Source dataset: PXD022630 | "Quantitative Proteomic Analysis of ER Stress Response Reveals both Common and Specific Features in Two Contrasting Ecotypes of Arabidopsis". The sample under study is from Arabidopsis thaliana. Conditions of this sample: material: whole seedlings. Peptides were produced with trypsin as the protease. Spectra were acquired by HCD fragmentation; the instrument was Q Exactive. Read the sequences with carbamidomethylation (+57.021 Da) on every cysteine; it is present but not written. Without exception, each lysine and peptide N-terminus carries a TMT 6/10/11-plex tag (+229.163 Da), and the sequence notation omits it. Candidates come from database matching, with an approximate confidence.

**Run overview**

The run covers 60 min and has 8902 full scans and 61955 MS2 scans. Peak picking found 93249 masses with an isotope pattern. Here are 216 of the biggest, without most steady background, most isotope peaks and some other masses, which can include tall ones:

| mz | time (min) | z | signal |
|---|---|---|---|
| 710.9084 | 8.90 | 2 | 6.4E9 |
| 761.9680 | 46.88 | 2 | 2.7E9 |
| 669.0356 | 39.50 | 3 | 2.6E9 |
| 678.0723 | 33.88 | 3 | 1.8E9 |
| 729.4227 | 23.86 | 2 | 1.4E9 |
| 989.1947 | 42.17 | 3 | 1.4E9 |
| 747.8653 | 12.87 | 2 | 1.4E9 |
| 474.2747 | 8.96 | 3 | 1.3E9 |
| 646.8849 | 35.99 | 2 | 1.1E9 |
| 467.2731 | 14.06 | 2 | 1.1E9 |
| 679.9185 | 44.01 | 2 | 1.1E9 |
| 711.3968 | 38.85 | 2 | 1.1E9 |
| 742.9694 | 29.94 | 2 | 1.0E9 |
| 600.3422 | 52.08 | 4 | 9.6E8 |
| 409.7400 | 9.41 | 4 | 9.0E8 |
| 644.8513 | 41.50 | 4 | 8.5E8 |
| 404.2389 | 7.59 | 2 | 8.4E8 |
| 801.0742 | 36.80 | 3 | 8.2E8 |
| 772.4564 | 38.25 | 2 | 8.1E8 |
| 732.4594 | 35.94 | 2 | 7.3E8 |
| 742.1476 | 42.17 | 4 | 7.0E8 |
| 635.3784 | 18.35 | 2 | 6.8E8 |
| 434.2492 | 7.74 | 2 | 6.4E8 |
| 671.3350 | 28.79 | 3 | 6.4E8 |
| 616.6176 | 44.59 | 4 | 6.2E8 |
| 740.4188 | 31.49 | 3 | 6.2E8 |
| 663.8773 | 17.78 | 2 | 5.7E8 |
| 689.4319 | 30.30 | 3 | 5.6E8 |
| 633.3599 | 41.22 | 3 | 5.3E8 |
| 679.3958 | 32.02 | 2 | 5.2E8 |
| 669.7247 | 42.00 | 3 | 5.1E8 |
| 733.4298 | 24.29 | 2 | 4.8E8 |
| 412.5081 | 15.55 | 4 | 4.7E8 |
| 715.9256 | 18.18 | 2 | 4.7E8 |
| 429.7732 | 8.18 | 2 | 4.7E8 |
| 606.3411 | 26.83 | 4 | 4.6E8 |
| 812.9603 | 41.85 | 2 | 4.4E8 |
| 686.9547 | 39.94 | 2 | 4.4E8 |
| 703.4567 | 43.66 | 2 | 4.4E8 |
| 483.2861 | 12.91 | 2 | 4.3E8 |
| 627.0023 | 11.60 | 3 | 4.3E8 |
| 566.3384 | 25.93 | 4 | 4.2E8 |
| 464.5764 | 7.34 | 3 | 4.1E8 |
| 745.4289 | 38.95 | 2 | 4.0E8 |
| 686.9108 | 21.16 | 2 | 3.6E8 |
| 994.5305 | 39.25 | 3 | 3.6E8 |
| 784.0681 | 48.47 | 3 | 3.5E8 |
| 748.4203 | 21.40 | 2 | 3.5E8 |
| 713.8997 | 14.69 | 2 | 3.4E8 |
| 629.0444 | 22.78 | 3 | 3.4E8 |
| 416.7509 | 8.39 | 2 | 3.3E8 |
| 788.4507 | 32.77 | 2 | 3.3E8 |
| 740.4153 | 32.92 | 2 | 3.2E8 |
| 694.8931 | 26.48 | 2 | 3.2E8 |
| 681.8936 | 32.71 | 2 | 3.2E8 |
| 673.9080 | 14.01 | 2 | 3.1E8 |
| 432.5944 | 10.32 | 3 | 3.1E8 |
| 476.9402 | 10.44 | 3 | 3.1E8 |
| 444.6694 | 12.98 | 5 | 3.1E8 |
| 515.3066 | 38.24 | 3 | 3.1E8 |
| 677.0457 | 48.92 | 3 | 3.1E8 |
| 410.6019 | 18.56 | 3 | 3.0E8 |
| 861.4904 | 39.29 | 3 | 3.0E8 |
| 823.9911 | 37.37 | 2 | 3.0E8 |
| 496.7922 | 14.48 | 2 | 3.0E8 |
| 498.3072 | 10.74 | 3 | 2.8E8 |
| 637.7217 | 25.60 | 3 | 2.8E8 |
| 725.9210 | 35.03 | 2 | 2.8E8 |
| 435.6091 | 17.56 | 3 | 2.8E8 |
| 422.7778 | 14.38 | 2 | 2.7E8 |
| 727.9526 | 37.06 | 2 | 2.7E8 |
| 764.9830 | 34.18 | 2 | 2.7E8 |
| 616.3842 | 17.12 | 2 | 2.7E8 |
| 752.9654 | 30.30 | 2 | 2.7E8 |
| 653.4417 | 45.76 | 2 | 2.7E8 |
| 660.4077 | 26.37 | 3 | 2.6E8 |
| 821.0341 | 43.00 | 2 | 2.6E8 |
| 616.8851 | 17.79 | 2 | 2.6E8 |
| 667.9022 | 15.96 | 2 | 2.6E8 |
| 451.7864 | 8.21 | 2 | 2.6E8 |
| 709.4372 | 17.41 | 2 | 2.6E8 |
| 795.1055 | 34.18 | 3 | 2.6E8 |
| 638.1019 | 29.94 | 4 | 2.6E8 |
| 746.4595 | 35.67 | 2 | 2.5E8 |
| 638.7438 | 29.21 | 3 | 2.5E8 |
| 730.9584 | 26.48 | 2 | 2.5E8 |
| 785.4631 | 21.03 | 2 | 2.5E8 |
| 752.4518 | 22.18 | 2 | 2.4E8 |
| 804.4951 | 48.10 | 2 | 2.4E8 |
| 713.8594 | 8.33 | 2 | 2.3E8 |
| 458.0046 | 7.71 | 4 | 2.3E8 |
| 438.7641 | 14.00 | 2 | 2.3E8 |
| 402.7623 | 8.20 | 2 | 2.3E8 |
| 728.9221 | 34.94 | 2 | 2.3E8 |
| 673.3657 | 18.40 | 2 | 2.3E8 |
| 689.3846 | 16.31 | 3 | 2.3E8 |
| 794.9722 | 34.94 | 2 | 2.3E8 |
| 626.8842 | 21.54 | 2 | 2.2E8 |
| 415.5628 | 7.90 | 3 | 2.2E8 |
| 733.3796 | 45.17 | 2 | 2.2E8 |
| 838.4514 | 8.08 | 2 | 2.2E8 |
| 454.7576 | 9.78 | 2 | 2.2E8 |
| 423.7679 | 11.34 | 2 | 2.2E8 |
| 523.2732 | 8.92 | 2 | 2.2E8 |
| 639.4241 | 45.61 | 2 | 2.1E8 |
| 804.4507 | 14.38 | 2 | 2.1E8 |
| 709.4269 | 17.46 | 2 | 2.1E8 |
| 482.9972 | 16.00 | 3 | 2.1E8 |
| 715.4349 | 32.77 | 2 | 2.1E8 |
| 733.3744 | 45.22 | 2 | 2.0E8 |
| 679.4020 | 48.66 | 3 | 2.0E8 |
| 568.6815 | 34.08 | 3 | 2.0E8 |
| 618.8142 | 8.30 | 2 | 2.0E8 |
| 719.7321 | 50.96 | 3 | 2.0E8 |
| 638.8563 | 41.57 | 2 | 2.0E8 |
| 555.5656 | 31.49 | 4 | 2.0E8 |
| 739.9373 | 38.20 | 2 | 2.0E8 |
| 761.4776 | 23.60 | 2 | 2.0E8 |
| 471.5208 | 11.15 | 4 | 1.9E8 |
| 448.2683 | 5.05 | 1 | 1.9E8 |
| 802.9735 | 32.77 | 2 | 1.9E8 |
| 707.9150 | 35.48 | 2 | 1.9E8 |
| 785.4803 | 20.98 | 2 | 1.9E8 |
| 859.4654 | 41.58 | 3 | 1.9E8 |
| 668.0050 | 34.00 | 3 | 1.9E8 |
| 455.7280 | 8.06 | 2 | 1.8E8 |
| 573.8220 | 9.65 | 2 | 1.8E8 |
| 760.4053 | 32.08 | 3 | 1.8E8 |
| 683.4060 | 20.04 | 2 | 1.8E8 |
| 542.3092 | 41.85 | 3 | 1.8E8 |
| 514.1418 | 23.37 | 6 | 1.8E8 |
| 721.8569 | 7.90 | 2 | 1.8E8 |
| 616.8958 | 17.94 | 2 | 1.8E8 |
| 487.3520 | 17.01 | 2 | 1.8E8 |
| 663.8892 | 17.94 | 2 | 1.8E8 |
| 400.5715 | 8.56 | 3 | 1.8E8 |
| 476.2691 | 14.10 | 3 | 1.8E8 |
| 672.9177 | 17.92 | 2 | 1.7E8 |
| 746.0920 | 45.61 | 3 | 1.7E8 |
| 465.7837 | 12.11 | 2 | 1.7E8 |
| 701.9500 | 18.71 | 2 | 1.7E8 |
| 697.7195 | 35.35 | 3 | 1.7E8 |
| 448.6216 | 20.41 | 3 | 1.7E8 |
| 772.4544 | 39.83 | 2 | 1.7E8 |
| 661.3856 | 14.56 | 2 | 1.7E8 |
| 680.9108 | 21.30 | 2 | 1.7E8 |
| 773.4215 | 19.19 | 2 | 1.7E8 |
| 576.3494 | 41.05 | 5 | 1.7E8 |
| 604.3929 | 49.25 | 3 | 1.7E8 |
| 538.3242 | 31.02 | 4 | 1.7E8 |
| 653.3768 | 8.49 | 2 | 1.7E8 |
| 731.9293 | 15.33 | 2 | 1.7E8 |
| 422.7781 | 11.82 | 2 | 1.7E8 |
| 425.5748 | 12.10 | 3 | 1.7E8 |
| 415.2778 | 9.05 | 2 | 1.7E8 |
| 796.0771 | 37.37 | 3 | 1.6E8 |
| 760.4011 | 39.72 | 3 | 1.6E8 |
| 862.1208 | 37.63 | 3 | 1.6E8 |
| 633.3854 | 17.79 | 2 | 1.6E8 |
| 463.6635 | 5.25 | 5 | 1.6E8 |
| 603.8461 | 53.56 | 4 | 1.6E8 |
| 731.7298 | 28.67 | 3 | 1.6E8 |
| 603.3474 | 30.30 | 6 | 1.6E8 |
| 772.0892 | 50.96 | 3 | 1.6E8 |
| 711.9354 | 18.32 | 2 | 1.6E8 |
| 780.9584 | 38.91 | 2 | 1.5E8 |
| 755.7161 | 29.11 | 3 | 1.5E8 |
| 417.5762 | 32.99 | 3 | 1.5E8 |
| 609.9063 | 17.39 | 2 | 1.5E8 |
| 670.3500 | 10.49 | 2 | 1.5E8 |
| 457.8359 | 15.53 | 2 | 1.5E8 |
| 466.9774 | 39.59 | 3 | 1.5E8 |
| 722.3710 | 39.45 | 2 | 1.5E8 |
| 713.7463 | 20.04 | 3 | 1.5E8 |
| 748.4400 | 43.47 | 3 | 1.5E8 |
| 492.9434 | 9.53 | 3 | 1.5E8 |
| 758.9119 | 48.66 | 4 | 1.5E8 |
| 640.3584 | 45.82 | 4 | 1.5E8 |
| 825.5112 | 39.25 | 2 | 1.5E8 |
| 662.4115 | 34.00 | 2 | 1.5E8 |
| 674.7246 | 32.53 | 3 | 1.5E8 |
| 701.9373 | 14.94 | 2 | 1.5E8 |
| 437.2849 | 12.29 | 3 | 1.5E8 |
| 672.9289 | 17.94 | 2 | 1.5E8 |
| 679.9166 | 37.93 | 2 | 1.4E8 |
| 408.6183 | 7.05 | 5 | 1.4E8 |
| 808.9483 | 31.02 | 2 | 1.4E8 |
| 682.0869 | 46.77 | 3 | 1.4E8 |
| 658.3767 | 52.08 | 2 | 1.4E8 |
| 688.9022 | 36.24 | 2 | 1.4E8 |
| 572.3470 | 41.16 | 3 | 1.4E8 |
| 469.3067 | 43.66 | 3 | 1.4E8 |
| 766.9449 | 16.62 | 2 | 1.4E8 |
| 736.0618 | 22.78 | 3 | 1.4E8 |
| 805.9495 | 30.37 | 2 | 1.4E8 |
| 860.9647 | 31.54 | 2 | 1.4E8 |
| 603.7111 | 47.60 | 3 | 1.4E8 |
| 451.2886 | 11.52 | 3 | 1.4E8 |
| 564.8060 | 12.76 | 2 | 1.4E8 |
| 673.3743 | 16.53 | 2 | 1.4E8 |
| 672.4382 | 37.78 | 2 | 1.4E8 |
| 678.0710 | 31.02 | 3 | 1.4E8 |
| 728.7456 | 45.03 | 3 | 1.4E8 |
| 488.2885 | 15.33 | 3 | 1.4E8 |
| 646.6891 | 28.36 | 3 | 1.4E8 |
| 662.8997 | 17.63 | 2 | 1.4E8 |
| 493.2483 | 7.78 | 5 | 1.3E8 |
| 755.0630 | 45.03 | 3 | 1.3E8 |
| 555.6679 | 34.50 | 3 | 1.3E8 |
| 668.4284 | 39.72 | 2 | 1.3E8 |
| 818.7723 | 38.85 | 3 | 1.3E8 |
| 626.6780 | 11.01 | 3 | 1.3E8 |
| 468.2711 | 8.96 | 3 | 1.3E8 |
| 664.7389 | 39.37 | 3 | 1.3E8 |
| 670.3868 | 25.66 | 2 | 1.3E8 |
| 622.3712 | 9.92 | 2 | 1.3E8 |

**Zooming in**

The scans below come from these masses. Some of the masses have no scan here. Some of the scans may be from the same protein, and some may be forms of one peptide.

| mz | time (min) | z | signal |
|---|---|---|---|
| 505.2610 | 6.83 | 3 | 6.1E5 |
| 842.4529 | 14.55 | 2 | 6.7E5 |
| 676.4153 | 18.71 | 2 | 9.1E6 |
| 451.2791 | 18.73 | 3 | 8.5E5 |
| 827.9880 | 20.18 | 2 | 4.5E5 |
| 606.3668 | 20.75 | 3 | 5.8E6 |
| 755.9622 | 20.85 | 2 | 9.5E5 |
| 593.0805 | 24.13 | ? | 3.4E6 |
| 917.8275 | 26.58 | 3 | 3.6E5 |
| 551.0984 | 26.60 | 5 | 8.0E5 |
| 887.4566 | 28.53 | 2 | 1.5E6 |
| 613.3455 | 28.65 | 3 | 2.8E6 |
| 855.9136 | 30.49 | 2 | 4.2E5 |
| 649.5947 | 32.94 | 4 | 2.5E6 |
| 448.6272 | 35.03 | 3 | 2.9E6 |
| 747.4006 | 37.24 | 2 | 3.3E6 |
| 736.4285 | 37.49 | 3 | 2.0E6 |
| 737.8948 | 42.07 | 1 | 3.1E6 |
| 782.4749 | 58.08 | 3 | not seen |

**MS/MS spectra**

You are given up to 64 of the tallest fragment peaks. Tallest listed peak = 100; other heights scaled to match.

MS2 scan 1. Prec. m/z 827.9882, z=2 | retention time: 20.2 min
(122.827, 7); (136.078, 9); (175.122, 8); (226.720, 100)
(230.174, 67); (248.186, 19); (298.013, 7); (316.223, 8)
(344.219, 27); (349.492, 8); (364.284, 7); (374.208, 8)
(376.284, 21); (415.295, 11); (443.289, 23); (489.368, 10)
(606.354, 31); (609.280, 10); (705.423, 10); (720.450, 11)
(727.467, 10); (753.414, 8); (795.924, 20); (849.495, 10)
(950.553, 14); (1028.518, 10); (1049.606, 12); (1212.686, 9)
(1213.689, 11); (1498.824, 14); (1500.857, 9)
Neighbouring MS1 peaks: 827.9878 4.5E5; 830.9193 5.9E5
Possible peptides:
- NVYVTESGSLK (confidence 99%)
From: hypothetical protein (AT9943_LOCUS3647, A0A7G2E3S9)
Annotated peaks: 376.284 -> y1 +K | 489.368 -> y2 +L | 720.450 -> y5 +SGS | 849.495 -> y6 +E | 950.553 -> y7 +T | 1212.686 -> y9 +YV | 344.219 -> b1 +N | 443.289 -> b2 +V | 606.354 -> b3 +Y | 705.423 -> b4 +V | 316.223 -> a1 | 415.295 -> a2 | 136.078 -> immonium Y | 230.174 -> whole tag | 1213.689 -> y9 isotope

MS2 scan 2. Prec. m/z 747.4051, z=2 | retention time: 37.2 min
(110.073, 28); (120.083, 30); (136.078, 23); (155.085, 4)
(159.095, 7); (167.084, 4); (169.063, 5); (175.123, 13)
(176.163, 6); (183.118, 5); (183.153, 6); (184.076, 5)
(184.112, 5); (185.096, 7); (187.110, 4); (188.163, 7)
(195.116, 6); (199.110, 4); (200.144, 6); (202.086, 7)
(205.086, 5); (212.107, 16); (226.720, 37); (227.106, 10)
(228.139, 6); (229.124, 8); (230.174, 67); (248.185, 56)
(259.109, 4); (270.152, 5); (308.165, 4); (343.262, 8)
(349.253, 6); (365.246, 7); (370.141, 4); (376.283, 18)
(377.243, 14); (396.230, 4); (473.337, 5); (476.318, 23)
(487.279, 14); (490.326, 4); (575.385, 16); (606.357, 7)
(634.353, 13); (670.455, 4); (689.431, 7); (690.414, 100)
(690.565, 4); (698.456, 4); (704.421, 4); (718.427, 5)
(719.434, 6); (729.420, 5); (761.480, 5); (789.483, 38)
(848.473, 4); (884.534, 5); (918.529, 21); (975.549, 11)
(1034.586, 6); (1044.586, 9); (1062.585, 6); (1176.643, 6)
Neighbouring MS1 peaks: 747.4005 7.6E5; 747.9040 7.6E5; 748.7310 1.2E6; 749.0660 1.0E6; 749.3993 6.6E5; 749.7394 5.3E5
Possible peptides:
- FVVDVEGSNLDA (confidence 99%)
From: Cinnamyl alcohol dehydrogenase 5 (CAD5, O49482)
Annotated peaks: 205.086 -> y2 +DA | 377.243 -> b1 +F | 476.318 -> b2 +V | 575.385 -> b3 +V | 690.414 -> b4 +D | 789.483 -> b5 +V | 918.529 -> b6 +E | 975.549 -> b7 +G | 1062.585 -> b8 +S | 349.253 -> a1 | 761.480 -> a5 | 1034.586 -> a8 | 259.109 -> int. GSN | 120.083 -> immonium F | 230.174 -> whole tag

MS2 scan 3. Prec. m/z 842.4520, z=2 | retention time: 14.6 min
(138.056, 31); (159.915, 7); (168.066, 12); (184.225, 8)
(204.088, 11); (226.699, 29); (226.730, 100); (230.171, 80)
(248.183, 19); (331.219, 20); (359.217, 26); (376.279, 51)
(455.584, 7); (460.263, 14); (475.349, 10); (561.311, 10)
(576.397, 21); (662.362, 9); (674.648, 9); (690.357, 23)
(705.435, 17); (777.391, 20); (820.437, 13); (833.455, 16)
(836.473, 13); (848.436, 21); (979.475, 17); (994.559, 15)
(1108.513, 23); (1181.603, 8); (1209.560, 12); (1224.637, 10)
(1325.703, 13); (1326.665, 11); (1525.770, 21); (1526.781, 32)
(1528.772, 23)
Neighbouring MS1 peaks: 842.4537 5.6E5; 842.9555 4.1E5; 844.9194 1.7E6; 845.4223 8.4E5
Possible peptides:
- ETTESAMETVK (confidence 99%)
From: N6-mAMP deaminase (MAPDA, Q8LPL7)
Annotated peaks: 376.279 -> y1 +K | 475.349 -> y2 +V | 576.397 -> y3 +T | 705.435 -> y4 +E | 836.473 -> y5 +M | 994.559 -> y7 +SA | 1224.637 -> y9 +TE | 1325.703 -> y10 +T | 359.217 -> b1 +E | 460.263 -> b2 +T | 561.311 -> b3 +T | 690.357 -> b4 +E | 777.391 -> b5 +S | 848.436 -> b6 +A | 979.475 -> b7 +M | 1108.513 -> b8 +E | 1209.560 -> b9 +T | 331.219 -> a1 | 662.362 -> a4 | 820.437 -> a6 | 833.455 -> precursor-H2O++ | 230.171 -> whole tag

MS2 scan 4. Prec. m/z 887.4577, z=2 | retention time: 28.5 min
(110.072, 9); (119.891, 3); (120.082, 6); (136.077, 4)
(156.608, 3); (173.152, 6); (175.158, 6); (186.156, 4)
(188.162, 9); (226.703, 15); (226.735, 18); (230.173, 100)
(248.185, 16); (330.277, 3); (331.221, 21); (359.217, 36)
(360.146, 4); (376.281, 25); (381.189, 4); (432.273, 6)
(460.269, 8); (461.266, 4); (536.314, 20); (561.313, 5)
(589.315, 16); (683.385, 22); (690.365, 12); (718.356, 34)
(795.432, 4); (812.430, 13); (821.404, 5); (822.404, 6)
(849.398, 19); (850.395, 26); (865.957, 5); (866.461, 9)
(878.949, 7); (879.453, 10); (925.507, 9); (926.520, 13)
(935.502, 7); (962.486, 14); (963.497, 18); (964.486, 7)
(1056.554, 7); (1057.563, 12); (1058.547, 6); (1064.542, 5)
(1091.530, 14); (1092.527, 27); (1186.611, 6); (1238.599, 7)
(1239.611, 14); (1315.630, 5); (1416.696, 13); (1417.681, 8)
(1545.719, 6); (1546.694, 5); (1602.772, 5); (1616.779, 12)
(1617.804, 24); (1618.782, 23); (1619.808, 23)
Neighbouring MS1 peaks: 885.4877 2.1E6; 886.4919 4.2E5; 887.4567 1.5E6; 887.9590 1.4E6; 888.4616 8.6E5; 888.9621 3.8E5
Possible peptides:
- ETEEMLEFCK (confidence 99%)
From: Cinnamyl alcohol dehydrogenase 5 (CAD5, O49482)
Annotated peaks: 376.281 -> y1 +K | 536.314 -> y2 +C | 683.385 -> y3 +F | 812.430 -> y4 +E | 925.507 -> y5 +L | 1056.554 -> y6 +M | 359.217 -> b1 +E | 460.269 -> b2 +T | 589.315 -> b3 +E | 718.356 -> b4 +E | 849.398 -> b5 +M | 962.486 -> b6 +L | 1091.530 -> b7 +E | 1238.599 -> b8 +F | 331.221 -> a1 | 432.273 -> a2 | 561.313 -> a3 | 690.365 -> a4 | 821.404 -> a5 | 878.949 -> precursor-NH3++ | 360.146 -> int. TEE | 120.082 -> immonium F | 230.173 -> whole tag | 461.266 -> b2 isotope | 879.453 -> precursor-NH3++ isotope

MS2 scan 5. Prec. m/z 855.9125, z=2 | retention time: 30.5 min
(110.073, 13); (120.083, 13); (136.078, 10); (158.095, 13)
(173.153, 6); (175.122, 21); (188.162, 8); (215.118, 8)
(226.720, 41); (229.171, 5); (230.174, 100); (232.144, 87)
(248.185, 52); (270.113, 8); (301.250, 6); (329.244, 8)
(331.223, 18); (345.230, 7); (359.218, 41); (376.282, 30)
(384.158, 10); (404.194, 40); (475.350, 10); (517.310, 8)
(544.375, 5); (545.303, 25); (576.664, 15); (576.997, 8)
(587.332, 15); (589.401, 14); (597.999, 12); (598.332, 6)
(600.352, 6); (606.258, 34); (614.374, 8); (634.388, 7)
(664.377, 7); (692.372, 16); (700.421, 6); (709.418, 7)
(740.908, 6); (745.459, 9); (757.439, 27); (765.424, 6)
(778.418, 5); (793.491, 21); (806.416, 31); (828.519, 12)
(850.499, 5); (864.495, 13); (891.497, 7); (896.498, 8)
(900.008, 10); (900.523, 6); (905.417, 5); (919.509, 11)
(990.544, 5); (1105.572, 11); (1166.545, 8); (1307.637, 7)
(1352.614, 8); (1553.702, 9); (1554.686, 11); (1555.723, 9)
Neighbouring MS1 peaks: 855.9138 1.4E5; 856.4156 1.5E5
Possible peptides:
- EWFNIADSDGDGR (confidence 99%)
From: EH domain-containing protein 2 (EHD2, B3LF48)
Annotated peaks: 175.122 -> y1 +R | 232.144 -> y2 +G | 404.194 -> y4 +GD | 606.258 -> y6 +SD | 905.417 -> y9 +IAD | 1166.545 -> y11 +FN | 1352.614 -> y12 +W | 359.218 -> b1 +E | 545.303 -> b2 +W | 692.372 -> b3 +F | 806.416 -> b4 +N | 919.509 -> b5 +I | 990.544 -> b6 +A | 1105.572 -> b7 +D | 1307.637 -> b9 +SD | 158.095 -> y1-NH3 | 215.118 -> y2-NH3 | 331.223 -> a1 | 517.310 -> a2 | 664.377 -> a3 | 778.418 -> a4 | 891.497 -> a5 | 120.083 -> immonium F | 230.174 -> whole tag

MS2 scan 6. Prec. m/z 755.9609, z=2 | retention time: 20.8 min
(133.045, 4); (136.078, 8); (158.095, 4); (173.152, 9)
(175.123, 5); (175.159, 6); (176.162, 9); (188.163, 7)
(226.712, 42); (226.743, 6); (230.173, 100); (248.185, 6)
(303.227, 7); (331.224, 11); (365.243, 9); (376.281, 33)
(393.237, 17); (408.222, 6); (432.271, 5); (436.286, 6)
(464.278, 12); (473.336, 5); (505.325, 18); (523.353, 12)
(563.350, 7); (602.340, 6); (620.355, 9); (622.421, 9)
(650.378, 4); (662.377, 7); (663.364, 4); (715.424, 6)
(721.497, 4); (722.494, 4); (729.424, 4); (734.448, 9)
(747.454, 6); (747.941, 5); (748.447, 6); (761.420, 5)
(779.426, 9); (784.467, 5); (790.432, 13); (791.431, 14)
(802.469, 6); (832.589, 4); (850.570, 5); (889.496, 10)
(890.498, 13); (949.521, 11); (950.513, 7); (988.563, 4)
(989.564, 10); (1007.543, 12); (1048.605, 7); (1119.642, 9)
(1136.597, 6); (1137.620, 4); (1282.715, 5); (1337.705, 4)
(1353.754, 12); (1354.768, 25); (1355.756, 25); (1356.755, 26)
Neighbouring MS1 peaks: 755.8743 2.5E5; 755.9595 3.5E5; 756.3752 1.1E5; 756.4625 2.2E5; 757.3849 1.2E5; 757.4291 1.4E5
Possible peptides:
- TTTEQVVFK (confidence 99%)
From: hypothetical protein (At5g41050, A0A178UR30)
Annotated peaks: 376.281 -> y1 +K | 523.353 -> y2 +F | 622.421 -> y3 +V | 721.497 -> y4 +V | 331.224 -> b1 +T | 432.271 -> b2 +T | 662.377 -> b4 +TE | 790.432 -> b5 +Q | 889.496 -> b6 +V | 988.563 -> b7 +V | 303.227 -> a1 | 505.325 -> a3 | 747.454 -> precursor-NH3++ | 230.173 -> whole tag

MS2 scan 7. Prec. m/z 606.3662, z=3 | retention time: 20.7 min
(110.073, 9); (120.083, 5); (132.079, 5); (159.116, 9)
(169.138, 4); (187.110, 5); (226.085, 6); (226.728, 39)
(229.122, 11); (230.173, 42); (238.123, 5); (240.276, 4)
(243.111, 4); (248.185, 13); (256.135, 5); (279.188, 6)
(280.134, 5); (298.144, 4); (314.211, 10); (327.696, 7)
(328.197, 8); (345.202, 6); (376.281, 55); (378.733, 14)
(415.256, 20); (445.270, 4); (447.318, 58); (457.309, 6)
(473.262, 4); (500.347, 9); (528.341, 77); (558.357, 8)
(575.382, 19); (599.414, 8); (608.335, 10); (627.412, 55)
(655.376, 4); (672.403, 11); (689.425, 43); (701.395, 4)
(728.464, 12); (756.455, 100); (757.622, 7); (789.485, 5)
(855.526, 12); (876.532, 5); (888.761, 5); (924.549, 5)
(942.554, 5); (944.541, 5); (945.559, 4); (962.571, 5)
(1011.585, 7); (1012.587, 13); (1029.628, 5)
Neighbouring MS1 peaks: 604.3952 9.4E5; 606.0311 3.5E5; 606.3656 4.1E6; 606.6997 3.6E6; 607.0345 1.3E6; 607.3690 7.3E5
Possible peptides:
- GGAIVEVSSVNQAK (confidence 99%)
From: Pyridoxal 5'-phosphate synthase-like subunit PDX1.2 (PDX12, Q9ZNR6)
Annotated peaks: 376.281 -> y1 +K | 447.318 -> y2 +A | 575.382 -> y3 +Q | 689.425 -> y4 +N | 415.256 -> b3 +GGA | 528.341 -> b4 +I | 627.412 -> b5 +V | 756.455 -> b6 +E | 855.526 -> b7 +V | 942.554 -> b8 +S | 558.357 -> y3-NH3 | 672.403 -> y4-NH3 | 944.541 -> y7-H2O | 924.549 -> b8-H2O | 1011.585 -> b9-H2O | 500.347 -> a4 | 599.414 -> a5 | 728.464 -> a6 | 159.116 -> int. VS-CO | 187.110 -> int. VS | 229.122 -> int. VE | 243.111 -> int. NQ | 328.197 -> int. VEV | 230.173 -> whole tag | 945.559 -> y7-H2O isotope

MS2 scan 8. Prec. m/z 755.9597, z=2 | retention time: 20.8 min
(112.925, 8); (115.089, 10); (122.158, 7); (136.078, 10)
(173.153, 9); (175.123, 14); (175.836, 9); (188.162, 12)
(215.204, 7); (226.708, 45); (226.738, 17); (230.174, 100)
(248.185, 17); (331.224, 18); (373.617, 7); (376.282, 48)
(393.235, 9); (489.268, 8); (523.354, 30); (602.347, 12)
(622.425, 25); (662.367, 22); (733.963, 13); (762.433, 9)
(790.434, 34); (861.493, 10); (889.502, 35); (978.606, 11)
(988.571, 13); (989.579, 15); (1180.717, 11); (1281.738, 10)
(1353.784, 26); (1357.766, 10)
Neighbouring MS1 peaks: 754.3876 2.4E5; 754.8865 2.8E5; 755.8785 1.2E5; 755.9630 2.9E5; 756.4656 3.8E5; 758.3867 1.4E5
Same precursor as scan 6 and at about the same time. Shared peaks include scan 6's b1, b4, b5, b6, b7, y1, y2 and y3.
Possible peptides:
- TTTEQVVFK (confidence 99%)
From: hypothetical protein (At5g41050, A0A178UR30)
Annotated peaks: 376.282 -> y1 +K | 523.354 -> y2 +F | 622.425 -> y3 +V | 978.606 -> y6 +EQV | 1180.717 -> y8 +TT | 331.224 -> b1 +T | 662.367 -> b4 +TTE | 790.434 -> b5 +Q | 889.502 -> b6 +V | 988.571 -> b7 +V | 762.433 -> a5 | 861.493 -> a6 | 230.174 -> whole tag | 989.579 -> b7 isotope

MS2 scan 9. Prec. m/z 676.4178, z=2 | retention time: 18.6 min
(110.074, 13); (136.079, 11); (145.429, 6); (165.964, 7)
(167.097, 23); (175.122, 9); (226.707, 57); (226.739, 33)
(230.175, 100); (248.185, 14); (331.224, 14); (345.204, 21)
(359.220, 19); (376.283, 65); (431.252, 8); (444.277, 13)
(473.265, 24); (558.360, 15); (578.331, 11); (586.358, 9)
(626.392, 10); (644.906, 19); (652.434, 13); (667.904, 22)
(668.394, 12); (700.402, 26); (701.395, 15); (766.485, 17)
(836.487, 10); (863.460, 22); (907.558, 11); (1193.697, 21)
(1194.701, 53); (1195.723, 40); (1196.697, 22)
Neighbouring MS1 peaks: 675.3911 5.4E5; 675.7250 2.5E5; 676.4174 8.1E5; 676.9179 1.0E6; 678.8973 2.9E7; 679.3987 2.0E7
Possible peptides:
- ENLNYIK (confidence 99%)
From: Transmembrane emp24 domain-containing protein p24delta5 (At1g21900, Q8RWM6)
Annotated peaks: 376.283 -> y1 +K | 652.434 -> y3 +YI | 766.485 -> y4 +N | 359.220 -> b1 +E | 473.265 -> b2 +N | 586.358 -> b3 +L | 700.402 -> b4 +N | 863.460 -> b5 +Y | 331.224 -> a1 | 558.360 -> a3 | 667.904 -> precursor-NH3++ | 136.079 -> immonium Y | 230.175 -> whole tag | 701.395 -> b4 isotope

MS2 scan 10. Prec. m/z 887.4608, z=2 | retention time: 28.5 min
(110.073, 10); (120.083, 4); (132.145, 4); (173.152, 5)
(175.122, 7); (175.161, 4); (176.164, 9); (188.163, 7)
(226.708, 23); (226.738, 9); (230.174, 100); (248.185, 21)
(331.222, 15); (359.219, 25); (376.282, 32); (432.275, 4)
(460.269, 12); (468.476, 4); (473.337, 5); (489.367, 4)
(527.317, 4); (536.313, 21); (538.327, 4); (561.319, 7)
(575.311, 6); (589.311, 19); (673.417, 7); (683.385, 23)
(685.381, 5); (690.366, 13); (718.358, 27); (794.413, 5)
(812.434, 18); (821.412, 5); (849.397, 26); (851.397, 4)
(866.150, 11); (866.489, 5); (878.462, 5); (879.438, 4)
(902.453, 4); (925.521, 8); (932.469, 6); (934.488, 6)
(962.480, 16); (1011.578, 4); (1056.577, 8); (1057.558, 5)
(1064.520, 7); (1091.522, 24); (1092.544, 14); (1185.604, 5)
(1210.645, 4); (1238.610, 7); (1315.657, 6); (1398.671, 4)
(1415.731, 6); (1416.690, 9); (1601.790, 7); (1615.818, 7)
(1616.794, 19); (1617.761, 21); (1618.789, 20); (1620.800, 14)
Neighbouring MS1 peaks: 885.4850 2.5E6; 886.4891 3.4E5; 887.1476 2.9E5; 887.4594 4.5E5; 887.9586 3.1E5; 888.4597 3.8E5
The same precursor as scan 4 and at about the same time. Recurring here: scan 4's b7, b8, y1, y2, y3, y4, y5 and y6.
Possible peptides:
- ETEEMLEFCK (confidence 99%)
From: Cinnamyl alcohol dehydrogenase 5 (CAD5, O49482)
Annotated peaks: 376.282 -> y1 +K | 536.313 -> y2 +C | 683.385 -> y3 +F | 812.434 -> y4 +E | 925.521 -> y5 +L | 1056.577 -> y6 +M | 1185.604 -> y7 +E | 1415.731 -> y9 +TE | 359.219 -> b1 +E | 460.269 -> b2 +T | 589.311 -> b3 +E | 718.358 -> b4 +E | 849.397 -> b5 +M | 962.480 -> b6 +L | 1091.522 -> b7 +E | 1238.610 -> b8 +F | 794.413 -> y4-H2O | 1398.671 -> y9-NH3 | 331.222 -> a1 | 432.275 -> a2 | 561.319 -> a3 | 690.366 -> a4 | 821.412 -> a5 | 934.488 -> a6 | 878.462 -> precursor-H2O++ | 120.083 -> immonium F | 230.174 -> whole tag | 1092.544 -> b7 isotope

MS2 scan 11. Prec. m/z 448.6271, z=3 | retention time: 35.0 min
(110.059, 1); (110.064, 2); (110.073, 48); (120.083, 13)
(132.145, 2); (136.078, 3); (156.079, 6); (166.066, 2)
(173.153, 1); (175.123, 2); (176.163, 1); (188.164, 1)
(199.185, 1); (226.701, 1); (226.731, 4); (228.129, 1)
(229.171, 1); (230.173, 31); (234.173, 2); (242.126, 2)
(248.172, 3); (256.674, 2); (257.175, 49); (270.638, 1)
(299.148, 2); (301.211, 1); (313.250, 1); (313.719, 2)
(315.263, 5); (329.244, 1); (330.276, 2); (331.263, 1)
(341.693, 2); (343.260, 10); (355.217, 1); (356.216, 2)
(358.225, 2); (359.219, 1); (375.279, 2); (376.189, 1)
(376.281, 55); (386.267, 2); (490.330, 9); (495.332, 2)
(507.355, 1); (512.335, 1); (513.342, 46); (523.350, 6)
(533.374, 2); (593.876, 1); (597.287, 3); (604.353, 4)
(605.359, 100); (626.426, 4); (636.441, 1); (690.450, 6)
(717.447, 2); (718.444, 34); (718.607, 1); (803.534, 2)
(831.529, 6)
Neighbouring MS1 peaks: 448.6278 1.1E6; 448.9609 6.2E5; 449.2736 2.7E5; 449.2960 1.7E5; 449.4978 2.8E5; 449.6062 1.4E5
Possible peptides:
- LFDLIHK (confidence 85%)
- anything else (confidence 15%)
From: N6-mAMP deaminase (MAPDA, Q8LPL7)
Annotated peaks: 376.281 -> y1 +K | 513.342 -> y2 +H | 257.175 -> y2++ | 626.426 -> y3 +I | 313.719 -> y3++ | 343.260 -> b1 +L | 490.330 -> b2 +F | 605.359 -> b3 +D | 718.444 -> b4 +L | 831.529 -> b5 +I | 495.332 -> y2-H2O | 315.263 -> a1 | 690.450 -> a4 | 803.534 -> a5 | 376.189 -> int. FDL | 110.073 -> immonium H | 120.083 -> immonium F | 230.173 -> whole tag

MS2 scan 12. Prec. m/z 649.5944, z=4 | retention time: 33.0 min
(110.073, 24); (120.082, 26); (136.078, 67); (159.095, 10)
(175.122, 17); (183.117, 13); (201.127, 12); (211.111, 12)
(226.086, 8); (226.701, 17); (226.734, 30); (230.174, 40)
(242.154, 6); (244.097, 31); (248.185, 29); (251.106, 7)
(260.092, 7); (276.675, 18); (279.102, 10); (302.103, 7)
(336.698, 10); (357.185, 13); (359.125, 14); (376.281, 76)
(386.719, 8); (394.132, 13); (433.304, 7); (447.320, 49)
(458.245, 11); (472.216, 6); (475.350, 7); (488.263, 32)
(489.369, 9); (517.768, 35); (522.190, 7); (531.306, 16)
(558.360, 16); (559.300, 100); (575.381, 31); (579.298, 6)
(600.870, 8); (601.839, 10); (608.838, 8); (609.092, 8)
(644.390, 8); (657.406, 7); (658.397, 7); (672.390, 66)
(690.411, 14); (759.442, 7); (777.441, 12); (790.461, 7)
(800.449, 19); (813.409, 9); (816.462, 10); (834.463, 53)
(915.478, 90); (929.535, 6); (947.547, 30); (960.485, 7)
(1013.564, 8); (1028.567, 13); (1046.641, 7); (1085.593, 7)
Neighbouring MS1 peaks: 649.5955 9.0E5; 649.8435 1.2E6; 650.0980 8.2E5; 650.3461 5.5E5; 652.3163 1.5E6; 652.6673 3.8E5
Possible peptides:
- EEALQDLGADDYVIGSDQAK (confidence 99%)
From: Cinnamyl alcohol dehydrogenase 5 (CAD5, O49482)
Annotated peaks: 376.281 -> y1 +K | 447.320 -> y2 +A | 575.381 -> y3 +Q | 690.411 -> y4 +D | 777.441 -> y5 +S | 834.463 -> y6 +G | 947.547 -> y7 +I | 488.263 -> b2 +EE | 559.300 -> b3 +A | 672.390 -> b4 +L | 800.449 -> b5 +Q | 915.478 -> b6 +D | 1028.567 -> b7 +L | 1085.593 -> b8 +G | 558.360 -> y3-NH3 | 336.698 -> y4-H2O++ | 759.442 -> y5-H2O | 816.462 -> y6-H2O | 929.535 -> y7-H2O | 531.306 -> a3 | 644.390 -> a4 | 242.154 -> int. LQ | 244.097 -> int. QD | 251.106 -> int. DY-CO | 260.092 -> int. GSD | 279.102 -> int. DY | 302.103 -> int. ADD | 357.185 -> int. LQD | 359.125 -> int. GADD | 394.132 -> int. DDY | 136.078 -> immonium Y | 230.174 -> whole tag

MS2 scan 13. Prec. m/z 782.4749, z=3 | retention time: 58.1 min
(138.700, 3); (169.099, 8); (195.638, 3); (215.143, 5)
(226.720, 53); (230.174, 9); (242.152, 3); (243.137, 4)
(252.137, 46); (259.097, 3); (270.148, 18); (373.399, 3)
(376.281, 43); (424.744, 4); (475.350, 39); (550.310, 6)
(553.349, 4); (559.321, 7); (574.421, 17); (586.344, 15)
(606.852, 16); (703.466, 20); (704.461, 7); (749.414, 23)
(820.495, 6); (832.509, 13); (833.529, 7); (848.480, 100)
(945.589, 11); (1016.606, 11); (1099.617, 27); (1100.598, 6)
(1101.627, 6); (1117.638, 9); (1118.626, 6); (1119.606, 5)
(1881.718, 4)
Possible peptides:
- QLDYVPATIVALEEVVK (confidence 99%)
From: Glycolate oxidase 3 (GLO5, O49506)
Annotated peaks: 376.281 -> y1 +K | 475.350 -> y2 +V | 574.421 -> y3 +V | 703.466 -> y4 +E | 832.509 -> y5 +E | 945.589 -> y6 +L | 586.344 -> b3 +QLD | 749.414 -> b4 +Y | 848.480 -> b5 +V | 1117.638 -> b8 +PAT | 1099.617 -> b8-H2O | 1100.598 -> b8-NH3 | 820.495 -> a5 | 169.099 -> int. PA | 215.143 -> int. TI | 243.137 -> int. LE | 252.137 -> int. PAT-H2O | 259.097 -> int. EE | 270.148 -> int. PAT | 553.349 -> int. PATIVA | 230.174 -> whole tag | 704.461 -> y4 isotope | 1118.626 -> b8 isotope

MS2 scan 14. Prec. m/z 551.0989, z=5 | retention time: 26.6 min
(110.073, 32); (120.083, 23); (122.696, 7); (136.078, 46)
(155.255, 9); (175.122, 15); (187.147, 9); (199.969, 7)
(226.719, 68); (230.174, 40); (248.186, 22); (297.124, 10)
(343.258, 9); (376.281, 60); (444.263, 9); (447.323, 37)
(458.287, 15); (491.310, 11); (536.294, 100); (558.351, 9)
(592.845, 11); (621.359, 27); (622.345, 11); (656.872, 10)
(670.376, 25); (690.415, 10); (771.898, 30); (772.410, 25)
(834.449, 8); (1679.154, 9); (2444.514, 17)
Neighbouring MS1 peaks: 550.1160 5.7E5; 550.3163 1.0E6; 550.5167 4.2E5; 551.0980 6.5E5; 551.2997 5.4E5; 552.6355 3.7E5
Compared with scan 12, this peptide measures about 156.11 Da heavier. Recurring here: scan 12's y1, y2, y4 and y6.
Possible peptides:
- REEALQDLGADDYVIGSDQAK (confidence 90%)
From: Cinnamyl alcohol dehydrogenase 5 (CAD5, O49482)
Annotated peaks: 376.281 -> y1 +K | 447.323 -> y2 +A | 690.415 -> y4 +DQ | 834.449 -> y6 +GS | 536.294 -> b7++ | 592.845 -> b8++ +L | 621.359 -> b9++ +G | 656.872 -> b10++ +A | 771.898 -> b12++ +DD | 558.351 -> y3-NH3 | 136.078 -> immonium Y | 230.174 -> whole tag | 772.410 -> b12++ isotope

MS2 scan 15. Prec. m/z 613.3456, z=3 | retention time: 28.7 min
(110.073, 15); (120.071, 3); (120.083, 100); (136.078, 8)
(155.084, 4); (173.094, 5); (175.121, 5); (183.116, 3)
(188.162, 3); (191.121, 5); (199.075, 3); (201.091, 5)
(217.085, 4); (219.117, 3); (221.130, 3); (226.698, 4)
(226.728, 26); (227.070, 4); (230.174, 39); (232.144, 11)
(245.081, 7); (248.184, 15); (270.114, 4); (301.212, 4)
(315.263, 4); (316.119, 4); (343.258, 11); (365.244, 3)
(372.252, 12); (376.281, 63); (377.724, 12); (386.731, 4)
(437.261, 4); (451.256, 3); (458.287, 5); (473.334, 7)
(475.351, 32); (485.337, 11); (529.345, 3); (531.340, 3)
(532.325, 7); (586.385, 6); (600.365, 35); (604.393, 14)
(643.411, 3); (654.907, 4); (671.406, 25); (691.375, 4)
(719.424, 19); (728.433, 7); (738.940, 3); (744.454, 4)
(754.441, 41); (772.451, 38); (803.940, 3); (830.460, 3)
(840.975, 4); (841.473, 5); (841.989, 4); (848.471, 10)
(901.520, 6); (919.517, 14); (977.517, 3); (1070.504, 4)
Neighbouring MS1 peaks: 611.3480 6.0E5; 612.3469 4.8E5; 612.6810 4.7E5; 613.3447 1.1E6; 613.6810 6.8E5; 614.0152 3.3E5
Possible peptides:
- AAIDATFAEDEVK (confidence 99%)
From: N6-mAMP deaminase (MAPDA, Q8LPL7)
Annotated peaks: 376.281 -> y1 +K | 475.351 -> y2 +V | 604.393 -> y3 +E | 719.424 -> y4 +D | 848.471 -> y5 +E | 301.212 -> b1 +A | 372.252 -> b2 +A | 485.337 -> b3 +I | 600.365 -> b4 +D | 671.406 -> b5 +A | 772.451 -> b6 +T | 919.517 -> b7 +F | 586.385 -> y3-H2O | 830.460 -> y5-H2O | 451.256 -> y6-H2O++ | 754.441 -> b6-H2O | 901.520 -> b7-H2O | 643.411 -> a5 | 744.454 -> a6 | 155.084 -> int. AT-H2O | 173.094 -> int. AT | 191.121 -> int. FA-CO | 201.091 -> int. AE | 217.085 -> int. ED-CO | 219.117 -> int. FA | 227.070 -> int. ED-H2O | 245.081 -> int. ED | 316.119 -> int. AED | 120.083 -> immonium F | 230.174 -> whole tag

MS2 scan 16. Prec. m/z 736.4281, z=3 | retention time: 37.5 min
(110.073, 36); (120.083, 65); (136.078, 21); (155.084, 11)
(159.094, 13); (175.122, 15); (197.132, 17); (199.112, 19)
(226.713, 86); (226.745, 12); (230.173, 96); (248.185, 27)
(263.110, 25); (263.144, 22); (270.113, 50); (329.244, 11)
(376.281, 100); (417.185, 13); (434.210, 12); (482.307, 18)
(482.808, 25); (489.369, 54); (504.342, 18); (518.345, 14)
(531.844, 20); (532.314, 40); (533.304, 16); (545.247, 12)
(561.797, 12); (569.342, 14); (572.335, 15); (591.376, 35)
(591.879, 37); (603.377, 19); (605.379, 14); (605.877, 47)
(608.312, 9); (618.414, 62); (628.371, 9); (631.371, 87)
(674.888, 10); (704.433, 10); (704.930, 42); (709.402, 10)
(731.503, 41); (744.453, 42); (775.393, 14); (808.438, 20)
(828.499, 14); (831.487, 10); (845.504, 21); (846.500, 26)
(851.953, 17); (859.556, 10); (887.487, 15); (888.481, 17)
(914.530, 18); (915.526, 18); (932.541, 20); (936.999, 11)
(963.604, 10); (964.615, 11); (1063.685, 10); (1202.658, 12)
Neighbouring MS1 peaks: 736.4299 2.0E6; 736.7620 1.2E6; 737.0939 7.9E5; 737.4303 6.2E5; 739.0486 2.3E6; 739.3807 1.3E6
Possible peptides:
- STNVITSPGDFQLELK (confidence 99%)
From: Probable ADP-ribosylation factor GTPase-activating protein AGD14 (AGD14, Q8RXE7)
Annotated peaks: 376.281 -> y1 +K | 489.369 -> y2 +L | 618.414 -> y3 +E | 731.503 -> y4 +L | 859.556 -> y5 +Q | 631.371 -> b4 | 744.453 -> b5 +I | 845.504 -> b6 +T | 932.541 -> b7 +S | 914.530 -> b7-H2O | 915.526 -> b7-NH3 | 603.377 -> a4 | 270.113 -> int. PGD | 417.185 -> int. PGDF | 545.247 -> int. PGDFQ | 120.083 -> immonium F | 230.173 -> whole tag

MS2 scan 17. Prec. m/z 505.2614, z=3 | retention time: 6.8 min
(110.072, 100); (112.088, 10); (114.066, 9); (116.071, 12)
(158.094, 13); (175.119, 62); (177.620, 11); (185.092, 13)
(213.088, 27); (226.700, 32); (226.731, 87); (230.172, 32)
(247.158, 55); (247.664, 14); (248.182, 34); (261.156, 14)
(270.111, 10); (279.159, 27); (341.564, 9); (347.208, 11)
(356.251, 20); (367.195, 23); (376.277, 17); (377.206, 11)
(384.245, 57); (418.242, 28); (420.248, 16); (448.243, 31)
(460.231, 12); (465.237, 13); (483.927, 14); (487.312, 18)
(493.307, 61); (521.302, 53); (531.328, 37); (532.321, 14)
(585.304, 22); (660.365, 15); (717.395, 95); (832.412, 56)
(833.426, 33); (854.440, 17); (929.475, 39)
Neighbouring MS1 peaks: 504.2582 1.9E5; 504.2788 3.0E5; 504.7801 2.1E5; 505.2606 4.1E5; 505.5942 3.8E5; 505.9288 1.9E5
Possible peptides:
- M[Oxidation]AHPDGELATAR (confidence 99%)
From: Glycolate oxidase 3 (GLO5, O49506)
Annotated peaks: 175.119 -> y1 +R | 347.208 -> y3 +TA | 418.242 -> y4 +A | 531.328 -> y5 +L | 660.365 -> y6 +E | 717.395 -> y7 +G | 832.412 -> y8 +D | 929.475 -> y9 +P | 465.237 -> y9++ | 377.206 -> b1 +M[Oxidation] | 448.243 -> b2 +A | 585.304 -> b3 +H | 158.094 -> y1-NH3 | 384.245 -> b2-CH4SO | 521.302 -> b3-CH4SO | 420.248 -> a2 | 483.927 -> precursor-CH4SO+++ | 185.092 -> int. PD-CO | 213.088 -> int. PD | 270.111 -> int. PDG | 110.072 -> immonium H | 112.088 -> immonium R-NH3 | 230.172 -> whole tag | 833.426 -> y8 isotope

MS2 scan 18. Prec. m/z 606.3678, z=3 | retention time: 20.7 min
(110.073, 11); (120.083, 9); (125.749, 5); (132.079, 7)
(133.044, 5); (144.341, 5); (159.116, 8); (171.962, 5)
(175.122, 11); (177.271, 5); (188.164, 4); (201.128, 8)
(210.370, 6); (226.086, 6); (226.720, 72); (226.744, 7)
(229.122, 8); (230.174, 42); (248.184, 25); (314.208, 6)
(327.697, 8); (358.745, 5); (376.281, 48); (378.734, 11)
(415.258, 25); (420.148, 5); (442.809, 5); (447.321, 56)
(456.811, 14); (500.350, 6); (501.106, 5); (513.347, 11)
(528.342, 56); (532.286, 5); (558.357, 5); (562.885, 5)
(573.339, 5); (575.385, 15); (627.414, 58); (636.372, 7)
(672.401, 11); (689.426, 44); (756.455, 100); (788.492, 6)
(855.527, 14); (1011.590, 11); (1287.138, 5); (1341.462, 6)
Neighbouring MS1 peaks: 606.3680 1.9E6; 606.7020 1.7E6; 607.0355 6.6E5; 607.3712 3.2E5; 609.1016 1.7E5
The same precursor as scan 7 and at about the same time. Shared peaks include that scan's b4, b5, b6, b7, y1, y2, y3 and y4.
Possible peptides:
- GGAIVEVSSVNQAK (confidence 99%)
From: Pyridoxal 5'-phosphate synthase-like subunit PDX1.2 (PDX12, Q9ZNR6)
Annotated peaks: 376.281 -> y1 +K | 447.321 -> y2 +A | 575.385 -> y3 +Q | 689.426 -> y4 +N | 788.492 -> y5 +V | 415.258 -> b3 +GGA | 528.342 -> b4 +I | 627.414 -> b5 +V | 756.455 -> b6 +E | 855.527 -> b7 +V | 558.357 -> y3-NH3 | 672.401 -> y4-NH3 | 636.372 -> y10-H2O++ | 1011.590 -> b9-H2O | 500.350 -> a4 | 201.128 -> int. VE-CO | 229.122 -> int. VE | 230.174 -> whole tag

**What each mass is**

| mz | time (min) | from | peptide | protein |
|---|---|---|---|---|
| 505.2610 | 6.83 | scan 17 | M[Oxidation]AHPDGELATAR | GLO5 |
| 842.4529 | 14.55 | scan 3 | ETTESAMETVK | MAPDA |
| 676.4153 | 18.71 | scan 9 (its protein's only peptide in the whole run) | ENLNYIK | At1g21900 (rests on one peptide) |
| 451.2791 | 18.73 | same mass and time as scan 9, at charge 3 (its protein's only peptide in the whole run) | ENLNYIK | At1g21900 (rests on one peptide) |
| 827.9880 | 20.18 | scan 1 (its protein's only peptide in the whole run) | NVYVTESGSLK | hypothetical protein (A0A7G2E3S9) (rests on one peptide) |
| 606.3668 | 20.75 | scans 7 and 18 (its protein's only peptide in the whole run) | GGAIVEVSSVNQAK | PDX12 (rests on one peptide) |
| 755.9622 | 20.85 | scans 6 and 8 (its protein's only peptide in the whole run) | TTTEQVVFK | hypothetical protein (A0A178UR30) (rests on one peptide) |
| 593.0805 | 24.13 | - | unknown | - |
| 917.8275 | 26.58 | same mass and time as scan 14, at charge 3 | REEALQDLGADDYVIGSDQAK | CAD5 |
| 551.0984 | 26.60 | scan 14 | REEALQDLGADDYVIGSDQAK | CAD5 |
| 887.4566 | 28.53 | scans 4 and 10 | ETEEMLEFCK | CAD5 |
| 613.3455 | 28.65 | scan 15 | AAIDATFAEDEVK | MAPDA |
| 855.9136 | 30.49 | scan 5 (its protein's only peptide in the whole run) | EWFNIADSDGDGR | EHD2 (rests on one peptide) |
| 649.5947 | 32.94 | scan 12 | EEALQDLGADDYVIGSDQAK | CAD5 |
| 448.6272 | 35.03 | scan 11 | LFDLIHK | MAPDA |
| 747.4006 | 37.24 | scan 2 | FVVDVEGSNLDA | CAD5 |
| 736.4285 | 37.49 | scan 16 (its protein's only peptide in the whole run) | STNVITSPGDFQLELK | AGD14 (rests on one peptide) |
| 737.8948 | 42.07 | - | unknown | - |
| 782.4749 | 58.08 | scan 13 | QLDYVPATIVALEEVVK | GLO5 |

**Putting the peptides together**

- Scans 2, 4, 10, 12 and 14: 4 peptides of Cinnamyl alcohol dehydrogenase 5 (CAD5, O49482). These scans cover residues 217-237, 305-314 and 346-357 of its 357 residues.
- Scans 3, 11 and 15: 3 peptides of N6-mAMP deaminase (MAPDA, Q8LPL7). These scans cover residues 60-66, 163-173 and 328-340 of its 355 residues.
- Scans 13 and 17: 2 peptides of Glycolate oxidase 3 (GLO5, O49506). These scans cover residues 83-94 and 258-274 of its 368 residues.